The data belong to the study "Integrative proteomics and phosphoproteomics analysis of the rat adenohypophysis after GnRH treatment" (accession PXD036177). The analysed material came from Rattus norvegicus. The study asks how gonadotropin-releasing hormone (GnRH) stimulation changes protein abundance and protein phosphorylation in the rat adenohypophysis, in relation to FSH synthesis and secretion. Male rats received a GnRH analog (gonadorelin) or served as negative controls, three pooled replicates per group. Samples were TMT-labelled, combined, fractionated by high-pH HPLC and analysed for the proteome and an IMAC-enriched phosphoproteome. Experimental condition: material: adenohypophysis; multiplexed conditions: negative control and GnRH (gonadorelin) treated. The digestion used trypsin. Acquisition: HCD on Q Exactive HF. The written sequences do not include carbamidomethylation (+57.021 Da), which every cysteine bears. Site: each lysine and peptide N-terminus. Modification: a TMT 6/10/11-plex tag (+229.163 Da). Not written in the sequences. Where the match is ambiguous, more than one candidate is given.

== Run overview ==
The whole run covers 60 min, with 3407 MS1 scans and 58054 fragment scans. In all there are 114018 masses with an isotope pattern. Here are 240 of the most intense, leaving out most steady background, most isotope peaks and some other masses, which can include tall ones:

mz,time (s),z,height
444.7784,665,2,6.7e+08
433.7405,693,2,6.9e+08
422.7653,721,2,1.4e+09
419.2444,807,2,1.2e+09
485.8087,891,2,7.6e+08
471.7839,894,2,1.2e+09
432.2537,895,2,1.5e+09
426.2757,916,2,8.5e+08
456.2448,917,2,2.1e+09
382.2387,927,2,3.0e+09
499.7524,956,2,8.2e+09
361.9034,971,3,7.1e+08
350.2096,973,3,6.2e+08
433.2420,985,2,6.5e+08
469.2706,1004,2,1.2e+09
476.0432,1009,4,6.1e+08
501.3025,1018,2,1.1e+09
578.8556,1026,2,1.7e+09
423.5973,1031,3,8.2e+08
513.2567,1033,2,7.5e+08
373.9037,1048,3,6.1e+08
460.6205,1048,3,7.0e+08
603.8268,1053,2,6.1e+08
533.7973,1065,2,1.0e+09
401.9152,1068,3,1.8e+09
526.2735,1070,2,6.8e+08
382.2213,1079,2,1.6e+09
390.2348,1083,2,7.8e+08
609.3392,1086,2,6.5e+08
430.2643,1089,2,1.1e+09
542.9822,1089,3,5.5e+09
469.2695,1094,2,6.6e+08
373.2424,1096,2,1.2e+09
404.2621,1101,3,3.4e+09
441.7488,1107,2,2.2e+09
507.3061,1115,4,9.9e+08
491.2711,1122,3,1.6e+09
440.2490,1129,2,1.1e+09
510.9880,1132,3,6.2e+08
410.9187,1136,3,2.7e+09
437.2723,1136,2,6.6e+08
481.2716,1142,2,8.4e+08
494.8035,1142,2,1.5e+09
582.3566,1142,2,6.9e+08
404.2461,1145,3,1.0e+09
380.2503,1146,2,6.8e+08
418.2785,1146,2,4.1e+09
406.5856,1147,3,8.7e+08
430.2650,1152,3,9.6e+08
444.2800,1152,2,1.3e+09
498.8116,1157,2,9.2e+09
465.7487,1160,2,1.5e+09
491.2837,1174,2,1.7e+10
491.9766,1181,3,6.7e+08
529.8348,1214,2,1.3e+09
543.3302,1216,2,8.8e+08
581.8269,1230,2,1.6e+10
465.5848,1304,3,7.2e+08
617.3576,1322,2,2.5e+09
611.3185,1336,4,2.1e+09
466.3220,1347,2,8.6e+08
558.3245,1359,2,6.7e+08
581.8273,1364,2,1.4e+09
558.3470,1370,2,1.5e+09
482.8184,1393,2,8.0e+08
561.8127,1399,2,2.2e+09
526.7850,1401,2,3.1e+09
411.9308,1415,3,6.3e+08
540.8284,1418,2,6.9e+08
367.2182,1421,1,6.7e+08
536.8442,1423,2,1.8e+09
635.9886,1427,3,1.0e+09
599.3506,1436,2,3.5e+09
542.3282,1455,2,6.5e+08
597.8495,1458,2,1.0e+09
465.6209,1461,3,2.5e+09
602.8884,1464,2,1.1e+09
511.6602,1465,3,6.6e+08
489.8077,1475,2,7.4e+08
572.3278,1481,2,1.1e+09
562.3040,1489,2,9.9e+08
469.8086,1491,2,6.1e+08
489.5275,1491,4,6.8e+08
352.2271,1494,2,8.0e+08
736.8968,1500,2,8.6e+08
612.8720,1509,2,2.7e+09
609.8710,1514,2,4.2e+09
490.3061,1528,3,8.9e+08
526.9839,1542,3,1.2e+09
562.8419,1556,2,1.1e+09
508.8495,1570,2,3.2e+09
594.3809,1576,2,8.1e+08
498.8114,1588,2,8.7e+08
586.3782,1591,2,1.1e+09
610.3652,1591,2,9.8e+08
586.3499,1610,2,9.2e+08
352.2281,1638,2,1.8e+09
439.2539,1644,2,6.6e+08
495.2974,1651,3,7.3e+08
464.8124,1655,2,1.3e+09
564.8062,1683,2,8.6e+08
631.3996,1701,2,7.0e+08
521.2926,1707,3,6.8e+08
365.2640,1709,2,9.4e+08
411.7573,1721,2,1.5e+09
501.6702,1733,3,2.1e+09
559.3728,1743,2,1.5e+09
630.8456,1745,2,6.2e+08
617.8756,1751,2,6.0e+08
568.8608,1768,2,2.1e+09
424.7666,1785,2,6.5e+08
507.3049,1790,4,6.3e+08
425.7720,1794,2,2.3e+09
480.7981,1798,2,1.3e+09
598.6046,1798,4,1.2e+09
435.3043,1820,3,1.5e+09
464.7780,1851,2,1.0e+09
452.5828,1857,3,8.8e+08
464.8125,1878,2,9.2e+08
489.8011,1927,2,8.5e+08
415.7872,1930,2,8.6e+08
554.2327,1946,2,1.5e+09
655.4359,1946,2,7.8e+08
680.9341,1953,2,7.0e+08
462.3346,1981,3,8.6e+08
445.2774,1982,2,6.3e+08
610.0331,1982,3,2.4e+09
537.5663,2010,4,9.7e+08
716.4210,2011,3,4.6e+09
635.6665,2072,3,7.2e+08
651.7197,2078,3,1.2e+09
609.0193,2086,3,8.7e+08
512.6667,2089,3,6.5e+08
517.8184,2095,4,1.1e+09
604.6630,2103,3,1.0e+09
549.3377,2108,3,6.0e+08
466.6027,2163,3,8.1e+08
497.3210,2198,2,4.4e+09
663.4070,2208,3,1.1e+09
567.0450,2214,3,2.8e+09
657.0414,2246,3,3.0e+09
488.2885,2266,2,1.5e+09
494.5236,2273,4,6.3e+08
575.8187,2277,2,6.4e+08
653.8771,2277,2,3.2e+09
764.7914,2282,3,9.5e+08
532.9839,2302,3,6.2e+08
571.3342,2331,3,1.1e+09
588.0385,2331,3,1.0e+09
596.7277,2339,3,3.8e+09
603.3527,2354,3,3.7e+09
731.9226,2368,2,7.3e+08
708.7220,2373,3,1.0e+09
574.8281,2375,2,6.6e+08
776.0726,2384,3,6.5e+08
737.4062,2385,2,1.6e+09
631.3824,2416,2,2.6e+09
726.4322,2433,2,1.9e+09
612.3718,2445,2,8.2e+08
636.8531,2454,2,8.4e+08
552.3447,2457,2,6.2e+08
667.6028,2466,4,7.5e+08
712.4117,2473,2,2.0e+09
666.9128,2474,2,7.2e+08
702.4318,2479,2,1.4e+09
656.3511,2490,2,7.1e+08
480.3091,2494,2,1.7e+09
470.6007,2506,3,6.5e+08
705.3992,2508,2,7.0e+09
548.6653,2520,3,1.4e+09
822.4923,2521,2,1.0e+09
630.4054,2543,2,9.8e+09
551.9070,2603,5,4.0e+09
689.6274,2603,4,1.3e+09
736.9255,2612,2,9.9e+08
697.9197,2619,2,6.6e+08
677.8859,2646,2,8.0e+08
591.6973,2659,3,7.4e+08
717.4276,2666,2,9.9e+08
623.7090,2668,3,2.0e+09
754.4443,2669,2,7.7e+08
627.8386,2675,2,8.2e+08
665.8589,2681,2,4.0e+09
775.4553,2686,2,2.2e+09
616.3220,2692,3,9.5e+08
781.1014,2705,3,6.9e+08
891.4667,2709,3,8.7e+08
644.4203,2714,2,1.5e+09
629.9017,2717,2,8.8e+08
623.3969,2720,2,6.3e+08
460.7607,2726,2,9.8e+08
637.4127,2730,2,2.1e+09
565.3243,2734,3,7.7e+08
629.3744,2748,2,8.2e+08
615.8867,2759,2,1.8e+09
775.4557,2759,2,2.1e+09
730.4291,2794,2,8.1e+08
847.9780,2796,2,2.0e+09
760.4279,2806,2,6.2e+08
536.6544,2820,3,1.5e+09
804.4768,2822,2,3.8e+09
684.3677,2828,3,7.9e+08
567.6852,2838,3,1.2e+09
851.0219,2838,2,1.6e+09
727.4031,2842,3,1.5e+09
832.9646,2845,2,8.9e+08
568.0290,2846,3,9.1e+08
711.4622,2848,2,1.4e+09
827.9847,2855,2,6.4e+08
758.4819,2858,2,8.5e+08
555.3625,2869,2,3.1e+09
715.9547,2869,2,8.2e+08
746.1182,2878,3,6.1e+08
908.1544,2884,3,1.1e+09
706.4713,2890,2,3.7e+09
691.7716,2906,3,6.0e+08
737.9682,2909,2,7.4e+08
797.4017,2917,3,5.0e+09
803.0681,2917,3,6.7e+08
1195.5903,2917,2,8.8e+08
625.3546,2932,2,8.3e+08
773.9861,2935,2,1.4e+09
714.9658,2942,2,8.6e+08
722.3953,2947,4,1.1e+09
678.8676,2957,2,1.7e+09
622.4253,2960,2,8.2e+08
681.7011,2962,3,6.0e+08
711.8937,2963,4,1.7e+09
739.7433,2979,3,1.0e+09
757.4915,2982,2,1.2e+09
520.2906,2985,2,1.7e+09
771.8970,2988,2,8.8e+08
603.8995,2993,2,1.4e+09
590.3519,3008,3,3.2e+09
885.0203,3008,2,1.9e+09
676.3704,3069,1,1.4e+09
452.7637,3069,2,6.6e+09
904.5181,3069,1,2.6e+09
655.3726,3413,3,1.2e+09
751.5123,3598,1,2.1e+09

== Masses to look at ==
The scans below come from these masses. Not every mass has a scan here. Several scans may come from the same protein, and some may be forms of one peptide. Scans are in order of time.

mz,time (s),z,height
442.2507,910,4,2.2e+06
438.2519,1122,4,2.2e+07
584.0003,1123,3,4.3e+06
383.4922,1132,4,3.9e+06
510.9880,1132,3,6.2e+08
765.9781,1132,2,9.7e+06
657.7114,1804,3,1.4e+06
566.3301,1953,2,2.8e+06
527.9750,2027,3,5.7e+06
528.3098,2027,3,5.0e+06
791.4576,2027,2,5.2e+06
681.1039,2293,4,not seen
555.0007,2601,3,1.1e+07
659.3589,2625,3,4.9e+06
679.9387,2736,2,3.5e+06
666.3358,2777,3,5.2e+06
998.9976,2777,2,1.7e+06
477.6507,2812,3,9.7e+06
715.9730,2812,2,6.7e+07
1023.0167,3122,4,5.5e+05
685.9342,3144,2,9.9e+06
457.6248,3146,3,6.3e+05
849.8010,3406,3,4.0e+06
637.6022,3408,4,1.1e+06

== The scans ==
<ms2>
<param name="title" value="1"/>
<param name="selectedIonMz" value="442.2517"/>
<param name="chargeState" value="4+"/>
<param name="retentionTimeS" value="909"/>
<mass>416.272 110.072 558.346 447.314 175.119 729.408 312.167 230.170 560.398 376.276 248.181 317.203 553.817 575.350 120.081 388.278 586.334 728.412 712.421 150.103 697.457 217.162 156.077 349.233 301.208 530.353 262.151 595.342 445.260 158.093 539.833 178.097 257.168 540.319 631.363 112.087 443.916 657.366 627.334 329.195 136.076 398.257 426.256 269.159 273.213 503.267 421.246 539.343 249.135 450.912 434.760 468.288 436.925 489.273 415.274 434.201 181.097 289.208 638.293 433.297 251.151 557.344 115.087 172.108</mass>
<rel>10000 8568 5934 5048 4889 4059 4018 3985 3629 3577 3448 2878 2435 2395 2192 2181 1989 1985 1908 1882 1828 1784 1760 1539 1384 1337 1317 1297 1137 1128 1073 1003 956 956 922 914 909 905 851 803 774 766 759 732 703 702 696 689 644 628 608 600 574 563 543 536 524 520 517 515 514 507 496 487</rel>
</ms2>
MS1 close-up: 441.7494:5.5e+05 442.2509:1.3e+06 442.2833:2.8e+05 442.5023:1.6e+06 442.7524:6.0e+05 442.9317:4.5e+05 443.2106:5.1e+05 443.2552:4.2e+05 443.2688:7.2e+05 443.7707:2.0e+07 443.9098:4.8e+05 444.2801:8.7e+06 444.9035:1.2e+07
Peak assignments: 110.07 [immonium H] | 230.17 [whole tag] | 289.21 [a1] | 317.20 [b1] | 349.23 [y4++] | 376.28 [y1] | 388.28 [a2] | 398.26 [b2-H2O] | 416.27 [b2] | 447.31 [y2] | 450.91 [y10+++] | 468.29 [y6++] | 553.82 [y8++] | 560.40 [y3] | 627.33 [y9++] | 697.46 [y4]
Possible identities:
  SVPM[+15.9949]GNTHHLAK | 0.99

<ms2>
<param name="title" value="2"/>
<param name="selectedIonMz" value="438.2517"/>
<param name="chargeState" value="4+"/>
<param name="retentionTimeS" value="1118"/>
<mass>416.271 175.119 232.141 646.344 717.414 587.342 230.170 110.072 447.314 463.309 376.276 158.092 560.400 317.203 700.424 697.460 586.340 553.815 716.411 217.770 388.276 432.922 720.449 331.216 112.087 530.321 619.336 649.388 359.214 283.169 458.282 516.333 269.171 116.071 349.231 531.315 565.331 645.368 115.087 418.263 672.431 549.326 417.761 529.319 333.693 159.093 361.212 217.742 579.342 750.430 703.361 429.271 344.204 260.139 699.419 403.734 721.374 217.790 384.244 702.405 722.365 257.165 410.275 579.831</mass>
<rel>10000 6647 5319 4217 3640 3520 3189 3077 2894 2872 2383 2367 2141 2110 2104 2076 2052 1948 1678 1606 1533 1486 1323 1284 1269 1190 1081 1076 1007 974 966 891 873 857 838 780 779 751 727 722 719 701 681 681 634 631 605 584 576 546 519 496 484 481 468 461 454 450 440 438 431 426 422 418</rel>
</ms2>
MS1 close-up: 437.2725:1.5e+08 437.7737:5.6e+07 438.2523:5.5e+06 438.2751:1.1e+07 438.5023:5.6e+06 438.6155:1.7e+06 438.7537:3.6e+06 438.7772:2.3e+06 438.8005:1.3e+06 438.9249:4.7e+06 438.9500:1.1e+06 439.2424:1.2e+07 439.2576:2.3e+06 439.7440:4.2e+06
Against scan 1, this peptide measures about 16.00 Da lighter. The peaks in common include scan 1's b1, b2, y1, y2, y3, y4, y4++ and y8++. Shifted by that mass, divided by the ion's charge: that scan's y9++ to 619.34.
Peak assignments: 110.07 [immonium H] | 230.17 [whole tag] | 317.20 [b1] | 349.23 [y4++] | 376.28 [y1] | 388.28 [a2] | 416.27 [b2] | 417.76 [y5++] | 418.26 [y5++ iso1] | 447.31 [y2] | 553.82 [y8++] | 560.40 [y3] | 619.34 [y9++] | 697.46 [y4]
Possible identities:
  SVPMGNTHHLAK | 0.99

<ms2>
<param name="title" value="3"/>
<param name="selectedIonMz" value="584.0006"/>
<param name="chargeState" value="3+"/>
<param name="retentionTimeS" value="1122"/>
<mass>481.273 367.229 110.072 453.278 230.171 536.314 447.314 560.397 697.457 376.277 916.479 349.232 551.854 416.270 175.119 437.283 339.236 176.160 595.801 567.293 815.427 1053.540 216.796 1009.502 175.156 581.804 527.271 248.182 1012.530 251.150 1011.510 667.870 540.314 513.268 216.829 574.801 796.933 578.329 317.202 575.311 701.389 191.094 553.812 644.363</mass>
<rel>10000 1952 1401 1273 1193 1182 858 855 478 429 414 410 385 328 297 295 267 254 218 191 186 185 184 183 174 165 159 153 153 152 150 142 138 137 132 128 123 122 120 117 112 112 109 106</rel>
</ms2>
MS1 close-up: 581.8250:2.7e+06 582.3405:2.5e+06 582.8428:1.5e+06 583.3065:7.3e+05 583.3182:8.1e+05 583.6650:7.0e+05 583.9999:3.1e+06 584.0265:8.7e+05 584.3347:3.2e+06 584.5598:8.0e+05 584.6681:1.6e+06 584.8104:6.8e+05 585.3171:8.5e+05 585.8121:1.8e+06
The same neutral mass as scan 2, at another charge and at about the same time. Shared peaks include that scan's b1, b2, y1, y2, y3, y4, y4++ and y8++.
Peak assignments: 110.07 [immonium H] | 230.17 [whole tag] | 317.20 [b1] | 349.23 [y4++] | 376.28 [y1] | 416.27 [b2] | 447.31 [y2] | 527.27 [b8++] | 553.81 [y8++] | 560.40 [y3] | 578.33 [p-NH3+++] | 595.80 [b9++] | 644.36 [b4] | 667.87 [y10++] | 697.46 [y4] | 701.39 [b5] | 815.43 [b6] | 916.48 [b7] | 1053.54 [b8]
Possible identities:
  SVPMGNTHHLAK | 0.99

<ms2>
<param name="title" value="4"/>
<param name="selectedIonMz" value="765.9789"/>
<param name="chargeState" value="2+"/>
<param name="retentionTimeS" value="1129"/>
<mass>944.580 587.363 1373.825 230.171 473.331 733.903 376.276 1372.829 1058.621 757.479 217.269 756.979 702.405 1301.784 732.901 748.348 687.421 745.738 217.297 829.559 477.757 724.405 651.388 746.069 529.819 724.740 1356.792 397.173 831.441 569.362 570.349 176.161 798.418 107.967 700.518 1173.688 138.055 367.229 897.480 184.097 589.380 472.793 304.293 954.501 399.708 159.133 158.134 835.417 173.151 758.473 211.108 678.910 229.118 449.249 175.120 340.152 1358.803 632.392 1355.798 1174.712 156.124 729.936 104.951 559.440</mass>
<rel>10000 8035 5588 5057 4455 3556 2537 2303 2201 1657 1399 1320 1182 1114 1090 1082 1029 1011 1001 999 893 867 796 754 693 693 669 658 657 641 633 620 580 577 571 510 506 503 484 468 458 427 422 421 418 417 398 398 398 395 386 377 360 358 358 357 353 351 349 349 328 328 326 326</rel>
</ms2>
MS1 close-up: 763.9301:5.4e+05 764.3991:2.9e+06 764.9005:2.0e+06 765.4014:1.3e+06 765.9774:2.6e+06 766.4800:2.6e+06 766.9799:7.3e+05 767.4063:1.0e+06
Peak assignments: 230.17 [whole tag] | 376.28 [y1] | 472.79 [b4++] | 473.33 [y2] | 529.82 [b5++] | 559.44 [a1] | 569.36 [y3-H2O] | 570.35 [y3-NH3] | 587.36 [y3] | 700.52 [b2] | 702.41 [y4] | 756.98 [p-H2O++] | 757.48 [p-H2O++ iso1] | 829.56 [b3] | 831.44 [y5] | 944.58 [b4] | 1058.62 [b5]
Possible identities:
  KLEDNPK | 0.98

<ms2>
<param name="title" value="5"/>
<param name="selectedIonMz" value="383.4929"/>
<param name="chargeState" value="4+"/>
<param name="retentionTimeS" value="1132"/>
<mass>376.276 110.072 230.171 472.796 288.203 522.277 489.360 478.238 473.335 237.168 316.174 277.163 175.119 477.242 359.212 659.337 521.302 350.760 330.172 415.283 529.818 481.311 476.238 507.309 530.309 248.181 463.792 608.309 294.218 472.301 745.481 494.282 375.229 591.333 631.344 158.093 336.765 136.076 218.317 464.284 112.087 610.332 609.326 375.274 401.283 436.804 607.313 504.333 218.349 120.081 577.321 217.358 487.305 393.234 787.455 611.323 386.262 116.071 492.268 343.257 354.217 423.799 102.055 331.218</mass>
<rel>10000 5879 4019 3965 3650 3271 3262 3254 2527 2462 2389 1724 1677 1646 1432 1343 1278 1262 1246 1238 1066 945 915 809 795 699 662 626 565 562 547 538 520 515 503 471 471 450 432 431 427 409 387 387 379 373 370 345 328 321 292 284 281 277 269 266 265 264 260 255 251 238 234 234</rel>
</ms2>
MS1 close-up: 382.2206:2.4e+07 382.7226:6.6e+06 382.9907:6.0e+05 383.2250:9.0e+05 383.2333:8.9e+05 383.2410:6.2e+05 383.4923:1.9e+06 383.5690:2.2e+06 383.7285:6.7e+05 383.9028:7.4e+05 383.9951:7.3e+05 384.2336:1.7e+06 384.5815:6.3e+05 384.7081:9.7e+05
Same neutral mass as scan 4, in a different charge state and at about the same time. Recurring here: that scan's b4++, b5++, y1 and y2.
Peak assignments: 102.06 [immonium E] | 230.17 [whole tag] | 237.17 [y2++] | 294.22 [b1++] | 350.76 [b2++] | 376.28 [y1] | 415.28 [b3++] | 463.79 [b4-H2O++] | 464.28 [b4-NH3++] | 472.80 [b4++] | 473.34 [y2] | 521.30 [b5-NH3++] | 529.82 [b5++]
Possible identities:
  KLEDNPK | 0.99

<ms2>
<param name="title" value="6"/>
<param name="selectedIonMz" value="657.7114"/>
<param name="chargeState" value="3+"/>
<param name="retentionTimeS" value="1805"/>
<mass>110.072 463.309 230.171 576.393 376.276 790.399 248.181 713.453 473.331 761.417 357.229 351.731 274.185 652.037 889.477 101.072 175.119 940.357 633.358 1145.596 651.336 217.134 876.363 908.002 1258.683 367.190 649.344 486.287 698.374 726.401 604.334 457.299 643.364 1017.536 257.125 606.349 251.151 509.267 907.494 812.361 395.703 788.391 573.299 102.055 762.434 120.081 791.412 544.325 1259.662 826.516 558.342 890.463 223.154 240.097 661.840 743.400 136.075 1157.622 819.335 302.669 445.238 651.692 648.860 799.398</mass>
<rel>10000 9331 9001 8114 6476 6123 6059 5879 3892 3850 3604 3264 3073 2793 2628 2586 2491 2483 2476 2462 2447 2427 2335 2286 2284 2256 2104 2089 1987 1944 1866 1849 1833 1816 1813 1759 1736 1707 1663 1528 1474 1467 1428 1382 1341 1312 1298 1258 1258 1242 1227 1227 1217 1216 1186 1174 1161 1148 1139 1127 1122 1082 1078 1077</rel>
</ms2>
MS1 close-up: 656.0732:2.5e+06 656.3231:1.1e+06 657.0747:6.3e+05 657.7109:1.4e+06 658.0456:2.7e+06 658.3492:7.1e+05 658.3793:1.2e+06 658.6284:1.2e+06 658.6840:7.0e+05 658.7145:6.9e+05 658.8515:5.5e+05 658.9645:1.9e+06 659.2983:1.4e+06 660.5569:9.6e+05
Peak assignments: 101.07 [immonium Q] | 110.07 [immonium H] | 120.08 [immonium F] | 223.15 [y2-H2O++] | 230.17 [whole tag] | 251.15 [internal LH] | 257.13 [internal QQ] | 357.23 [y4++] | 376.28 [y1] | 463.31 [y2] | 486.29 [b2] | 576.39 [y3] | 633.36 [b3] | 652.04 [p-NH3+++] | 698.37 [b9++] | 713.45 [y4] | 743.40 [b4-H2O] | 761.42 [b4] | 889.48 [b5] | 1017.54 [b6] | 1145.60 [b7] | 1258.68 [b8]
Possible identities:
  QQFQQQQLHLSK | 0.99

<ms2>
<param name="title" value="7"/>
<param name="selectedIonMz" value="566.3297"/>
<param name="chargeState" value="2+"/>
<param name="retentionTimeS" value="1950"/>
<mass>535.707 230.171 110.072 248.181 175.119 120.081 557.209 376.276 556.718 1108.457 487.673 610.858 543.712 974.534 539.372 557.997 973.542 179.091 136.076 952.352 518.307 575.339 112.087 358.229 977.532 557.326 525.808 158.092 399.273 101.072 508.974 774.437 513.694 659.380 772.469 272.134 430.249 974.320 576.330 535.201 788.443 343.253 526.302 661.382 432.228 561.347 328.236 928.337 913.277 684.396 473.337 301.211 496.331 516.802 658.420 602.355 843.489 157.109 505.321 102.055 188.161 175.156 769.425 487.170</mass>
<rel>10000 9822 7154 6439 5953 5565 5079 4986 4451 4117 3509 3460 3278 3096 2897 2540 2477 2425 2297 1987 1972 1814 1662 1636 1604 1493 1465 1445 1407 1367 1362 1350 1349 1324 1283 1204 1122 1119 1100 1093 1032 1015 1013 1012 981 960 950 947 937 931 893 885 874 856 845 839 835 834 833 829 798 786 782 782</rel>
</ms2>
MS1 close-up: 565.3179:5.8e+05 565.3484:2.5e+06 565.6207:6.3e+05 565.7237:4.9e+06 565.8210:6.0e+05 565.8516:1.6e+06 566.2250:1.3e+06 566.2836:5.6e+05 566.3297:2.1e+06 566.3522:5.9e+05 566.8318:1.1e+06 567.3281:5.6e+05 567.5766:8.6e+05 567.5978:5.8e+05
Peak assignments: 101.07 [immonium Q] | 112.09 [immonium R-NH3] | 157.11 [y1-H2O] | 158.09 [y1-NH3] | 175.12 [y1] | 230.17 [whole tag] | 272.13 [y3-NH3] | 358.23 [b1] | 557.33 [p-H2O++] | 602.36 [b3] | 659.38 [b4] | 772.47 [b5] | 774.44 [y8] | 843.49 [b6]
Possible identities:
  QLMGLAGGR | 0.90

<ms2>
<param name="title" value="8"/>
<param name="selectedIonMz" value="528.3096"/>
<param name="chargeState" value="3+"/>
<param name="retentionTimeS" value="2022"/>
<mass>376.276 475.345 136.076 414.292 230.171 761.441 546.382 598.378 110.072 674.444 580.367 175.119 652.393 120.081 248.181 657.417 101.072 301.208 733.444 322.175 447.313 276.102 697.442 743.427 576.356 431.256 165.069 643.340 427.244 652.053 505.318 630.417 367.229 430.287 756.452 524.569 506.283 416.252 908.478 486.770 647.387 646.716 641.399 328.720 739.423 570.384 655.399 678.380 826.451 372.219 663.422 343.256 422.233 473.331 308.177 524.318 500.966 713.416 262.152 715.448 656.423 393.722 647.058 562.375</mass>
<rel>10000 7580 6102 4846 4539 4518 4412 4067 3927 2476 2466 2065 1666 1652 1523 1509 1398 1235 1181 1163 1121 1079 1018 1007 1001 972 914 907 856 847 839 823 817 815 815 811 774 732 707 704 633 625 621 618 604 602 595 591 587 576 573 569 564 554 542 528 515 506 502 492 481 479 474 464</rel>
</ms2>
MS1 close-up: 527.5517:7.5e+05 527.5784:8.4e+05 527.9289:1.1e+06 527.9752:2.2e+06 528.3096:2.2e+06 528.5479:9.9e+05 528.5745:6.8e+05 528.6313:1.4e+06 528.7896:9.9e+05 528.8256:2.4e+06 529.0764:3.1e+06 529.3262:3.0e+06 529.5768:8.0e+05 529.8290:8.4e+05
Peak assignments: 101.07 [immonium Q] | 136.08 [immonium Y] | 230.17 [whole tag] | 276.10 [internal M[+15.9949]Q] | 301.21 [b1] | 376.28 [y1] | 414.29 [b2] | 475.35 [y2] | 546.38 [y3] | 570.38 [a4] | 580.37 [b4-H2O] | 598.38 [b4] | 657.42 [y4-NH3] | 674.44 [y4] | 733.44 [a5] | 743.43 [b5-H2O] | 761.44 [b5] | 908.48 [b6]
Possible identities:
  AIPSYM[+15.9949]QAVK with an M+1 precursor | 0.99

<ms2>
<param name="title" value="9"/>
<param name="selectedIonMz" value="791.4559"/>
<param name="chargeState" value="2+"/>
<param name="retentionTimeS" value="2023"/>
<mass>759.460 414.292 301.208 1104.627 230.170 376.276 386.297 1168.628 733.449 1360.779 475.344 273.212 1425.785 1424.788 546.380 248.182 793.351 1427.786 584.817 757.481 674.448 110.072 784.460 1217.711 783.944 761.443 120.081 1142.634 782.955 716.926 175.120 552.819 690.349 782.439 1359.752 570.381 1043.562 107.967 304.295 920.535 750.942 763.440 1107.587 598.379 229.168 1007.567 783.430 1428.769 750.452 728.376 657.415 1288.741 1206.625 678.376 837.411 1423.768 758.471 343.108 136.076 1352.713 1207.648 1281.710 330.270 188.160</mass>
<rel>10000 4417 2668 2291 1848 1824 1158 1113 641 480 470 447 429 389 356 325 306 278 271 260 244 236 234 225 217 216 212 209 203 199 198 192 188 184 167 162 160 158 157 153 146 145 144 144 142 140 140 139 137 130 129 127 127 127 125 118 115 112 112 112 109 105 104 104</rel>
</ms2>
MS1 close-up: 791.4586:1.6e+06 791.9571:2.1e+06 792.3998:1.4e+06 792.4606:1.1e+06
Peak assignments: 136.08 [immonium Y] | 230.17 [whole tag] | 273.21 [a1] | 301.21 [b1] | 376.28 [y1] | 386.30 [a2] | 414.29 [b2] | 475.34 [y2] | 546.38 [y3] | 552.82 [y8-CH4SO++] | 570.38 [a4] | 584.82 [y8++] | 598.38 [b4] | 657.42 [y4-NH3] | 674.45 [y4] | 733.45 [a5] | 757.48 [y5-CH4SO] | 759.46 [p-CH4SO++] | 761.44 [b5] | 782.96 [p-NH3++] | 1104.63 [y8-CH4SO] | 1107.59 [b8] | 1168.63 [y8] | 1217.71 [y9-CH4SO] | 1281.71 [y9]
Possible identities:
  AIPSYM[+15.9949]QAVK | 0.99

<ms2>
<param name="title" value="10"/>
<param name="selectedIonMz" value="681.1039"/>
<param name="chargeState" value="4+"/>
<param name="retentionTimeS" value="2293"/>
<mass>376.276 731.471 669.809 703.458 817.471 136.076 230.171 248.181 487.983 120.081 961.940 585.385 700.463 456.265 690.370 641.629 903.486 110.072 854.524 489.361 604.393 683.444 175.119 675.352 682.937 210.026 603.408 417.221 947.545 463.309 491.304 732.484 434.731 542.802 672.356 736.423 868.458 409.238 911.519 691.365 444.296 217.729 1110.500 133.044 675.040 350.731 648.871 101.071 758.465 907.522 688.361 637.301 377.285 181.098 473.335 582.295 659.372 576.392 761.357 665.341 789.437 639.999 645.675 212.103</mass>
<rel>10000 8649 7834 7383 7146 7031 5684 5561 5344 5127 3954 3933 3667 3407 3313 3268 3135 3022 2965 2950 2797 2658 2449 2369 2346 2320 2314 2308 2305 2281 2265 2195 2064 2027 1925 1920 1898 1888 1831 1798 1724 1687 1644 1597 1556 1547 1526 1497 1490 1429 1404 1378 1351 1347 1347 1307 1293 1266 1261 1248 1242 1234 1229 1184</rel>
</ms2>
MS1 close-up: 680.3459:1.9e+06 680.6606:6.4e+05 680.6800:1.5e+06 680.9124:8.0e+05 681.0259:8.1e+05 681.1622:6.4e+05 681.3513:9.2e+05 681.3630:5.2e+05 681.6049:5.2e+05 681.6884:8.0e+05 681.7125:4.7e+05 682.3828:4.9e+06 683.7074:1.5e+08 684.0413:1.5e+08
Peak assignments: no assignments
Possible identities: no reliable match

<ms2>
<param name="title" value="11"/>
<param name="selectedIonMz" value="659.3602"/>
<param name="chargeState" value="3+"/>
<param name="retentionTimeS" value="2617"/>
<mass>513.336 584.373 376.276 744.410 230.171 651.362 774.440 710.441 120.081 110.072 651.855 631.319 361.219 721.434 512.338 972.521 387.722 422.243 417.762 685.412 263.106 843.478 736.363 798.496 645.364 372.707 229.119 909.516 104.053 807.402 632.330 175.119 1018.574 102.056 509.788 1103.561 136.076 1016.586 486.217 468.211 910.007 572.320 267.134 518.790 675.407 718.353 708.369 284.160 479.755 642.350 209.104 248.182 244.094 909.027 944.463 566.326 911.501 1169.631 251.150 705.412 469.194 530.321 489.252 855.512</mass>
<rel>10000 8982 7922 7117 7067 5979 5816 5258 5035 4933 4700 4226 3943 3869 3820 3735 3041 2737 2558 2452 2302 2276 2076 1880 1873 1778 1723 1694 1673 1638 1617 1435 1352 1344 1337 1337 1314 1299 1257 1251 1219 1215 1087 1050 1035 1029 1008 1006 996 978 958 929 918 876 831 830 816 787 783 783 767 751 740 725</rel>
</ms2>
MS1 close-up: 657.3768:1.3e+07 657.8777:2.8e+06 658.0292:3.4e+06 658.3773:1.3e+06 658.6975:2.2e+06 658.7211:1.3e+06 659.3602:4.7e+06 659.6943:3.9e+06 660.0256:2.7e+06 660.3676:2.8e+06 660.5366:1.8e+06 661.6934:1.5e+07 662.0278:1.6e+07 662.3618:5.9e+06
Peak assignments: 102.06 [immonium E] | 104.05 [immonium M] | 230.17 [whole tag] | 244.09 [internal GDA] | 263.11 [y2] | 387.72 [y5++] | 489.25 [b3] | 512.34 [internal PGK] | 631.32 [b5] | 710.44 [y5-CH4SO] | 744.41 [b6] | 774.44 [y5] | 843.48 [b7] | 972.52 [b8] | 1103.56 [b9]
Possible identities:
  SGDAAIVEMVPGKPM[+15.9949] | 0.70
  SGDAAIVEMVPGKP[+15.9949]M | 0.15
  SGDAAIVEMVP[+15.9949]GKPM | 0.10
Same sequence; the site is what is uncertain.

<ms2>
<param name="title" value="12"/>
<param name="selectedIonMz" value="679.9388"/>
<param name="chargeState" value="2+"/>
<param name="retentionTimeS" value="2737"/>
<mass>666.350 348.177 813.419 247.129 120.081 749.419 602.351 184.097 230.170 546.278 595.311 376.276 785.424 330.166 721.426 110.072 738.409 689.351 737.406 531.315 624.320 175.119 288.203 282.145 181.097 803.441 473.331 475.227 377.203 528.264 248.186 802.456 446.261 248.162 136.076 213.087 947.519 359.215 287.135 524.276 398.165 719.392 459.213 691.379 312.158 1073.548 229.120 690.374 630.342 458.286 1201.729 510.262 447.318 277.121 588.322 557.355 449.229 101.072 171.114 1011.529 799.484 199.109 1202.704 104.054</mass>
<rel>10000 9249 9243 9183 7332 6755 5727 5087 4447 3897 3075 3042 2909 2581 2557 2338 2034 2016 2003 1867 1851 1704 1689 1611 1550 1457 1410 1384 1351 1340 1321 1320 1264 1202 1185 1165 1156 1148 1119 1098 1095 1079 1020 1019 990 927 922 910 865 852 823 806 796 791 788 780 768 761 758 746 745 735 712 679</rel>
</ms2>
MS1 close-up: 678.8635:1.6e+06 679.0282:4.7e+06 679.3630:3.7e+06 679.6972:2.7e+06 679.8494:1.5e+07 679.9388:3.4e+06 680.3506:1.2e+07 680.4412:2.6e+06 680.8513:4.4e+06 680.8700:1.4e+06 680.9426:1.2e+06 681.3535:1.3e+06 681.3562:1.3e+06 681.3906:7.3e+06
Peak assignments: 230.17 [whole tag] | 359.22 [b1] | 376.28 [y1] | 447.32 [y2] | 458.29 [b2] | 557.36 [b3] | 799.48 [b5]
Possible identities:
  EVVLELAK | 0.65
  anything else | 0.35

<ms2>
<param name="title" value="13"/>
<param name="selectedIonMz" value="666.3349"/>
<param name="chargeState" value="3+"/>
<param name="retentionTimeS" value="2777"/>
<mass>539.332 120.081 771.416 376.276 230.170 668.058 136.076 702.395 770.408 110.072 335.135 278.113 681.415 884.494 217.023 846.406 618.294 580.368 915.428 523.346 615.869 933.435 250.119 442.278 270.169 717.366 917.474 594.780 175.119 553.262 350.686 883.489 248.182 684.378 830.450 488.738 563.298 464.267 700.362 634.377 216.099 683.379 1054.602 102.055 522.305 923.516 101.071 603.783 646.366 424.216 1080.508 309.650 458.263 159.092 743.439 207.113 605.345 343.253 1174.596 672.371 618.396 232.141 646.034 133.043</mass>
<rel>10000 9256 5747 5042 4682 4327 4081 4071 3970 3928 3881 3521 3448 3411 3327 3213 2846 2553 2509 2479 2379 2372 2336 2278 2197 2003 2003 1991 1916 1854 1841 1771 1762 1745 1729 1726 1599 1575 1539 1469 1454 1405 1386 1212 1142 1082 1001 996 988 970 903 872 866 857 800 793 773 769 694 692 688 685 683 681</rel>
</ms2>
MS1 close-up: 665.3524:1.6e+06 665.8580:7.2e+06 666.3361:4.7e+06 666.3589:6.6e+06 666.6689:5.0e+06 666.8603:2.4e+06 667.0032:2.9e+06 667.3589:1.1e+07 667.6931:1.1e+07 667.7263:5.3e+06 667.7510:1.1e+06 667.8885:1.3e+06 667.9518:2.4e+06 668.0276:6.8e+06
Peak assignments: 101.07 [immonium Q] | 102.06 [immonium E] | 120.08 [immonium F] | 133.04 [immonium C(cam)] | 136.08 [immonium Y] | 175.12 [y1] | 230.17 [whole tag] | 232.14 [y2] | 270.17 [y5++] | 442.28 [y4] | 458.26 [b2] | 522.31 [y5-NH3] | 539.33 [y5] | 618.29 [b3] | 702.40 [y6] | 717.37 [b4] | 830.45 [y7] | 846.41 [b5] | 915.43 [b6-H2O] | 917.47 [y8] | 933.44 [b6] | 1080.51 [b7]
Possible identities:
  PMCVESFSQYPPLGR | 0.99

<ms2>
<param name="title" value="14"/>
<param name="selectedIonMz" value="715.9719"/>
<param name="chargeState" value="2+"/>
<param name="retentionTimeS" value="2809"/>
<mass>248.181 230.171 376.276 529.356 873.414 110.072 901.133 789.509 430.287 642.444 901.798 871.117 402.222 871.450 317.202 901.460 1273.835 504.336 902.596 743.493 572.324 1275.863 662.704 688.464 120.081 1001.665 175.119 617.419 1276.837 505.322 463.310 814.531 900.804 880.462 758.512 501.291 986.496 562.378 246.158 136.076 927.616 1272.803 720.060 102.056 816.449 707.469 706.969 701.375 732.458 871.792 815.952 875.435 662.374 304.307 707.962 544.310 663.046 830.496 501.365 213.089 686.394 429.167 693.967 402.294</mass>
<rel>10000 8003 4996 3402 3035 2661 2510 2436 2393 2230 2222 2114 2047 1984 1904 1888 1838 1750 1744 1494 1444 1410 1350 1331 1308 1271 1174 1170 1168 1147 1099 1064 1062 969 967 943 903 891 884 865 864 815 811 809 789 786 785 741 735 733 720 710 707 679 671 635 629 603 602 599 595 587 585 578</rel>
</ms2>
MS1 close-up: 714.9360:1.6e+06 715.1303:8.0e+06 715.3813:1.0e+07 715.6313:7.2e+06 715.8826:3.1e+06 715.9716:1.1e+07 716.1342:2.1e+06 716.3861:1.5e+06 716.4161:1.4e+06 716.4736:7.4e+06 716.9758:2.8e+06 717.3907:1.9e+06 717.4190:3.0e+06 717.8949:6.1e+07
Peak assignments: 230.17 [whole tag] | 317.20 [b1] | 376.28 [y1] | 402.29 [a2] | 430.29 [b2] | 501.37 [a3] | 504.34 [y2] | 529.36 [b3] | 617.42 [y3] | 642.44 [b4] | 688.46 [y4] | 706.97 [p-H2O++] | 707.47 [p-NH3++] | 743.49 [b5] | 789.51 [y5] | 814.53 [b6] | 902.60 [y6] | 927.62 [b7] | 1001.67 [y7]
Possible identities:
  SLVLTALQK | 0.99

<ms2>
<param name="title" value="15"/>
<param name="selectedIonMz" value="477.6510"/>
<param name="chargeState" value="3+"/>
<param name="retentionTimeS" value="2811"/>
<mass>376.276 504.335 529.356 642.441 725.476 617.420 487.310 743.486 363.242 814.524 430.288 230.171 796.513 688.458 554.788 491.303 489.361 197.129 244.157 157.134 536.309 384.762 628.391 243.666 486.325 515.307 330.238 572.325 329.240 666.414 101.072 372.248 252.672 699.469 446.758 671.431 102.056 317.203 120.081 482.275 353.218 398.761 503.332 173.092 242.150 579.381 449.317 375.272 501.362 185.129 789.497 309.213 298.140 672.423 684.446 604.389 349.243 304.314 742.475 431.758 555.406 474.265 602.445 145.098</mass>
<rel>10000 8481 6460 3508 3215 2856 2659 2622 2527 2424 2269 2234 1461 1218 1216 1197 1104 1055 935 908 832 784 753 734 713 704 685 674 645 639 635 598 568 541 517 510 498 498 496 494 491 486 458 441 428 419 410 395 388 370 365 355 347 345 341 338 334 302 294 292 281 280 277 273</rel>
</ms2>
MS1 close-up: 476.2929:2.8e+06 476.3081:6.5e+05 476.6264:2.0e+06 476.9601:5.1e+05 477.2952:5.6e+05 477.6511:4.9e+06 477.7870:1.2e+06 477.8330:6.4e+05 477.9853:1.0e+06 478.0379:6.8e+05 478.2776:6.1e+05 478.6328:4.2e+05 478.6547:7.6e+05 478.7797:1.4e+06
Same neutral mass as scan 14, at another charge and at about the same time. Recurring here: that scan's b4, b5, b6, y1, y2, y3, y4 and y5.
Peak assignments: 101.07 [immonium Q] | 145.10 [internal TA-CO] | 157.13 [internal AL-CO] | 173.09 [internal TA] | 185.13 [internal AL] | 230.17 [whole tag] | 242.15 [internal LQ] | 244.16 [y2-NH3++] | 252.67 [y2++] | 309.21 [y3++] | 317.20 [b1] | 376.28 [y1] | 430.29 [b2] | 486.33 [y2-H2O] | 487.31 [y2-NH3] | 501.36 [a3] | 504.34 [y2] | 529.36 [b3] | 617.42 [y3] | 642.44 [b4] | 671.43 [y4-NH3] | 688.46 [y4] | 725.48 [b5-H2O] | 743.49 [b5] | 789.50 [y5] | 796.51 [b6-H2O] | 814.52 [b6]
Possible identities:
  SLVLTALQK | 0.99

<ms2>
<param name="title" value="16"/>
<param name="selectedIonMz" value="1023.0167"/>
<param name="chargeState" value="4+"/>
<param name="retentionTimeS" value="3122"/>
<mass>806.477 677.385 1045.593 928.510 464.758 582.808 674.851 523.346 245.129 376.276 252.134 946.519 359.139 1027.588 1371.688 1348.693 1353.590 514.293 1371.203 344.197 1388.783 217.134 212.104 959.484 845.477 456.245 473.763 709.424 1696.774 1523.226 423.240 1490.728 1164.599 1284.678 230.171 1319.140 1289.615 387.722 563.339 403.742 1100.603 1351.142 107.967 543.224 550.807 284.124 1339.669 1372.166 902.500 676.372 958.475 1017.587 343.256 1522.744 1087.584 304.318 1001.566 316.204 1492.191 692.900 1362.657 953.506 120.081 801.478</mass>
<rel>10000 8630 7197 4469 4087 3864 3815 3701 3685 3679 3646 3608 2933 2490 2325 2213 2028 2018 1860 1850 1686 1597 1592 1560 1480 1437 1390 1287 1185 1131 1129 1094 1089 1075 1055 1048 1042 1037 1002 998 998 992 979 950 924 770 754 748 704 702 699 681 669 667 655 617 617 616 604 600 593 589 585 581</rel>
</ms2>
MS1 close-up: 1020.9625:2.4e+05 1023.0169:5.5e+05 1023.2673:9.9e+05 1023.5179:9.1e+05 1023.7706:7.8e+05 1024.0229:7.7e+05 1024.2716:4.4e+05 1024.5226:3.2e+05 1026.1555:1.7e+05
Peak assignments: 120.08 [immonium F] | 212.10 [internal NP] | 217.13 [internal PF-CO] | 230.17 [whole tag] | 245.13 [internal PF] | 343.26 [b1] | 344.20 [internal VPF] | 359.14 [internal PNM[+15.9949]] | 376.28 [y1] | 403.74 [y4++] | 523.35 [y2] | 543.22 [internal PSPNM[+15.9949]] | 550.81 [y7-CH4SO++] | 563.34 [b3] | 582.81 [y7++] | 674.85 [y9++] | 677.39 [b4] | 709.42 [y3] | 806.48 [y4] | 845.48 [b6] | 928.51 [b7-H2O] | 946.52 [b7] | 953.51 [y5] | 1027.59 [b8-H2O] | 1045.59 [b8] | 1100.60 [y7-CH4SO] | 1164.60 [y7] | 1319.14 [y21-CH4SO++] | 1348.69 [y9] | 1351.14 [y21++] | 1362.66 [b23-NH3++] | 1371.20 [b23++] | 1388.78 [b11] | 1522.74 [y24++]
Possible identities:
  IGYNPATVPFVPISGWHGDNM[+15.9949]LEPSPNM[+15.9949]PWFK | 0.90

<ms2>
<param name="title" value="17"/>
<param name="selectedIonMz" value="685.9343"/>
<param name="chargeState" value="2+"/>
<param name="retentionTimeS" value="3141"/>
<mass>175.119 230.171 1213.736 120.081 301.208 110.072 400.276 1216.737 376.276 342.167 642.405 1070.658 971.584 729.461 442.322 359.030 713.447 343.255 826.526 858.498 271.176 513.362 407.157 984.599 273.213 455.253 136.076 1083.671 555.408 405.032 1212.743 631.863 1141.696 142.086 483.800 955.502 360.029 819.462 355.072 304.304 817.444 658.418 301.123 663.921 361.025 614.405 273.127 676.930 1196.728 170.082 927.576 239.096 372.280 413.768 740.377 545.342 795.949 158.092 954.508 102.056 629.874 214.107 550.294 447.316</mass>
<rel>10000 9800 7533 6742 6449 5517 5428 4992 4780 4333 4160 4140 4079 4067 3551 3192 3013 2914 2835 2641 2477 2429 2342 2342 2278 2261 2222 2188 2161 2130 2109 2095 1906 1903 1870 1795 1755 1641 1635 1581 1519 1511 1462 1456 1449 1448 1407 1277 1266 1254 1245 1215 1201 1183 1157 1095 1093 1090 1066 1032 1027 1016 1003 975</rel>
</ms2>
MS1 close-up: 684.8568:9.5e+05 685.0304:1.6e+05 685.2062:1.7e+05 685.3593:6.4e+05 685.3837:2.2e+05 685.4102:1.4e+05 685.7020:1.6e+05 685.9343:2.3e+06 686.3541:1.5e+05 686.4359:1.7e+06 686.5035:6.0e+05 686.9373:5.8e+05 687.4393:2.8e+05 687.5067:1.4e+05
Peak assignments: 102.06 [immonium E] | 158.09 [y1-NH3] | 175.12 [y1] | 230.17 [whole tag] | 271.18 [y2-NH3] | 273.21 [a1] | 301.21 [b1] | 372.28 [a2] | 400.28 [b2] | 513.36 [b3] | 545.34 [y5] | 614.41 [a4] | 642.41 [b4] | 658.42 [y6] | 676.93 [p-H2O++] | 713.45 [b5] | 729.46 [y7] | 826.53 [b6] | 858.50 [y8] | 927.58 [b7] | 971.58 [y9] | 984.60 [b8] | 1070.66 [y10] | 1083.67 [b9] | 1196.73 [b10]
Possible identities:
  AVLEALTGVLR | 0.99

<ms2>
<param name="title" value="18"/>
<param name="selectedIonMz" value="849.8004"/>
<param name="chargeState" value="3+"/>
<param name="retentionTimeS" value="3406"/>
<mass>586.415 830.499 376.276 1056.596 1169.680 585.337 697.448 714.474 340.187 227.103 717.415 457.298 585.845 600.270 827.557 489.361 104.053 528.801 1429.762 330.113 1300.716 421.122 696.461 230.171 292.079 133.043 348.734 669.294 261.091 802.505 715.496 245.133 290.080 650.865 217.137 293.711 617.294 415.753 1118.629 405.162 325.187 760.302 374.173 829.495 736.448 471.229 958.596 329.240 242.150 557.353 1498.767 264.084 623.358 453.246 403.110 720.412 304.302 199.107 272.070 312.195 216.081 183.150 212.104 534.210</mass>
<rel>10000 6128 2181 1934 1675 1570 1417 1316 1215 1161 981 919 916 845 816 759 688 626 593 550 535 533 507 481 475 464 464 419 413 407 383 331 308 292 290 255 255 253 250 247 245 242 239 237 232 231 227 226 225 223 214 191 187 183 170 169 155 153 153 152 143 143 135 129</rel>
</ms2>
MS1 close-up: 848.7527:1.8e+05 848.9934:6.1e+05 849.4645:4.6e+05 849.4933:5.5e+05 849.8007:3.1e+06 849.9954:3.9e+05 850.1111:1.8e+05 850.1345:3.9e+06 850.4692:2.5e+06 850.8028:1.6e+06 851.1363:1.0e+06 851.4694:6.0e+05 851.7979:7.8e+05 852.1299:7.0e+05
Peak assignments: 104.05 [immonium M] | 133.04 [immonium C(cam)] | 199.11 [internal PE-CO] | 217.14 [internal LM-CO] | 227.10 [internal PE] | 230.17 [whole tag] | 242.15 [internal LQ] | 245.13 [internal LM] | 261.09 [internal ME] | 264.08 [internal CM-CO] | 272.07 [internal EC-H2O] | 290.08 [internal EC] | 292.08 [internal CM] | 293.71 [y3++] | 329.24 [b1] | 340.19 [internal LPE] | 374.17 [internal ELM] | 376.28 [y1] | 403.11 [internal MEC-H2O] | 405.16 [internal CML] | 421.12 [internal MEC] | 457.30 [b2] | 471.23 [internal PELM] | 489.36 [y2] | 534.21 [internal LMEC] | 586.42 [y3] | 600.27 [internal PELME] | 696.46 [y4-H2O] | 697.45 [y4-NH3] | 714.47 [y4] | 717.42 [b4] | 760.30 [internal PELMEC] | 802.51 [a5] | 827.56 [y5] | 830.50 [b5] | 958.60 [y6] | 1056.60 [b7] | 1118.63 [y7] | 1169.68 [b8] | 1300.72 [b9] | 1429.76 [b10]
Possible identities:
  VQPYLPELMECMLQPLK | 0.99

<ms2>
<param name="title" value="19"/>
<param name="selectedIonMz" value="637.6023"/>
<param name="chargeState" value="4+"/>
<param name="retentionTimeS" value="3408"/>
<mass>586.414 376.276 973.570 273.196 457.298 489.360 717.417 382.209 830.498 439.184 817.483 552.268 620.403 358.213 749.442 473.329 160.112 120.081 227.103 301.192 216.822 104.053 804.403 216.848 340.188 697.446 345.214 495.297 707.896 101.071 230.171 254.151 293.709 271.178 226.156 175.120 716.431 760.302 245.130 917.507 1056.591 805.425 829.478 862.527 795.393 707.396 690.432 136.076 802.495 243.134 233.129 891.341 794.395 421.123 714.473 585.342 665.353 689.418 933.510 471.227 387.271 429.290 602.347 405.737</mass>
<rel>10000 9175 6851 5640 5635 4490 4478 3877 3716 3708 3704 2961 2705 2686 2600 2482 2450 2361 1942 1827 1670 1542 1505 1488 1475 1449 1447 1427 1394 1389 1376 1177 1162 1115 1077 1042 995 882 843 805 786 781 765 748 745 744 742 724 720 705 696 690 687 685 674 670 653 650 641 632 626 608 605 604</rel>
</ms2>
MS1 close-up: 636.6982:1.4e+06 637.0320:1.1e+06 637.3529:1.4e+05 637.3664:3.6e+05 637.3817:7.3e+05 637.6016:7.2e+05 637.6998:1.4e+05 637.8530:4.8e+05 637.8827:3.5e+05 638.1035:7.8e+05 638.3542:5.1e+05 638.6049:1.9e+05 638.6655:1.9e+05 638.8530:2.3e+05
Same neutral mass as scan 18, at another charge and at about the same time. The peaks in common include scan 18's b4, b5, b7, y1, y2, y3, y3++ and y4.
Peak assignments: 101.07 [immonium Q] | 104.05 [immonium M] | 136.08 [immonium Y] | 230.17 [whole tag] | 293.71 [y3++] | 340.19 [internal LPE] | 376.28 [y1] | 421.12 [internal MEC] | 457.30 [b2] | 471.23 [internal PELM] | 489.36 [y2] | 586.41 [y3] | 689.42 [a4] | 697.45 [y4-NH3] | 714.47 [y4] | 717.42 [b4] | 760.30 [internal PELMEC] | 830.50 [b5] | 1056.59 [b7]
Possible identities:
  VQPYLPELMECMLQPLK | 0.99

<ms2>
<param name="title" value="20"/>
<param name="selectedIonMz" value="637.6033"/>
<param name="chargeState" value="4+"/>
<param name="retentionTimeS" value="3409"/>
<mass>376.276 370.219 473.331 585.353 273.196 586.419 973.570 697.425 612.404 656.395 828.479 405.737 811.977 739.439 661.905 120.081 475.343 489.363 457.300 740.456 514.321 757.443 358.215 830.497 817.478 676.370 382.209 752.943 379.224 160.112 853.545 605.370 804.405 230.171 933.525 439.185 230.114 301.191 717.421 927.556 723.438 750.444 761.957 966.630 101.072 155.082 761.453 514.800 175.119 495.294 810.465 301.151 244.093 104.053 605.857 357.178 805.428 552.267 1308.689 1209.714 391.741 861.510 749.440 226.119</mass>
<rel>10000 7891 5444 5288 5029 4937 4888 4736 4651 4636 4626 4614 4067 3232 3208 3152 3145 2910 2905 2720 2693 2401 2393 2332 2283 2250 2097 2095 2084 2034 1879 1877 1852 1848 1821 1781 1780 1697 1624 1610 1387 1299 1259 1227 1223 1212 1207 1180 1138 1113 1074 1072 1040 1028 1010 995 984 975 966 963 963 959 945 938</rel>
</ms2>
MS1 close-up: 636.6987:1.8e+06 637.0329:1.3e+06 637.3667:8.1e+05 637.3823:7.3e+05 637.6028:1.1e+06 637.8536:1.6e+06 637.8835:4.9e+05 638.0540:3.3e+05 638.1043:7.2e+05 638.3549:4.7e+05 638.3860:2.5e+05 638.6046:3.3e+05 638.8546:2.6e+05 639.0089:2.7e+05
The same precursor as scan 19 and at about the same time. Recurring here: that scan's b2, b4, b5, y1, y2 and y3.
Peak assignments: 101.07 [immonium Q] | 104.05 [immonium M] | 230.17 [whole tag] | 376.28 [y1] | 457.30 [b2] | 489.36 [y2] | 586.42 [y3] | 717.42 [b4] | 830.50 [b5] | 927.56 [b6]
Possible identities:
  VQPYLPELMECMLQPLK | 0.90

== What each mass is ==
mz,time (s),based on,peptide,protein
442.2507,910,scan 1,SVPM[+15.9949]GNTHHLAK,Ipo4
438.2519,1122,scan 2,SVPMGNTHHLAK,Ipo4
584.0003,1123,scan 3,SVPMGNTHHLAK,Ipo4
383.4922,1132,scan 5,KLEDNPK,Eef1a2
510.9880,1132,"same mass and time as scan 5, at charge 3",KLEDNPK,Eef1a2
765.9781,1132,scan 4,KLEDNPK,Eef1a2
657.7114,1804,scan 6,QQFQQQQLHLSK,Hdac4
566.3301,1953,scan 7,QLMGLAGGR,Hdac4
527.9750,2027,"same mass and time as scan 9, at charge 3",AIPSYM[+15.9949]QAVK,Ipo4
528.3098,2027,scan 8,AIPSYM[+15.9949]QAVK with an M+1 precursor,Ipo4
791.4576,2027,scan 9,AIPSYM[+15.9949]QAVK,Ipo4
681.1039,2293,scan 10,unassigned,-
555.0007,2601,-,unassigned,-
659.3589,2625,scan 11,SGDAAIVEMVPGKPM[+15.9949] (site uncertain),Eef1a2
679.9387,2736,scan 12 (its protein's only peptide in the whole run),EVVLELAK (uncertain),"Gemin4, if the peptide is right (rests on one peptide)"
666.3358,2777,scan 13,PMCVESFSQYPPLGR,Eef1a2
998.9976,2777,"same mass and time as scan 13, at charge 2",PMCVESFSQYPPLGR,Eef1a2
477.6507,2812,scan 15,SLVLTALQK,Ipo4
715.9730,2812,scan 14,SLVLTALQK,Ipo4
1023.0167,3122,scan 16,IGYNPATVPFVPISGWHGDNM[+15.9949]LEPSPNM[+15.9949]PWFK,Eef1a2
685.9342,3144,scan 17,AVLEALTGVLR,Ipo4
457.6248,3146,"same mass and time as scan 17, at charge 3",AVLEALTGVLR,Ipo4
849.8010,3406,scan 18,VQPYLPELMECMLQPLK,Ipo4
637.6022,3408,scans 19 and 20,VQPYLPELMECMLQPLK,Ipo4

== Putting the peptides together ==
- Scans 1, 2, 3, 8, 9, 14, 15, 17, 18, 19 and 20: 5 peptides of Importin 4 (Predicted), isoform CRA_b (Ipo4, A6KH24). These scans cover residues 82-90, 446-457, 473-489, 752-761 and 771-781 of its 1081 residues.
- Scans 4, 5, 11, 13 and 16: 4 peptides of Elongation factor 1-alpha 2 (Eef1a2, P62632). These scans cover residues 181-212, 386-392 and 396-423 of its 463 residues.
- Scans 6 and 7: 2 peptides of Histone deacetylase 4 (Hdac4, Q99P99). These scans cover residues 494-505 and 952-960 of its 1077 residues.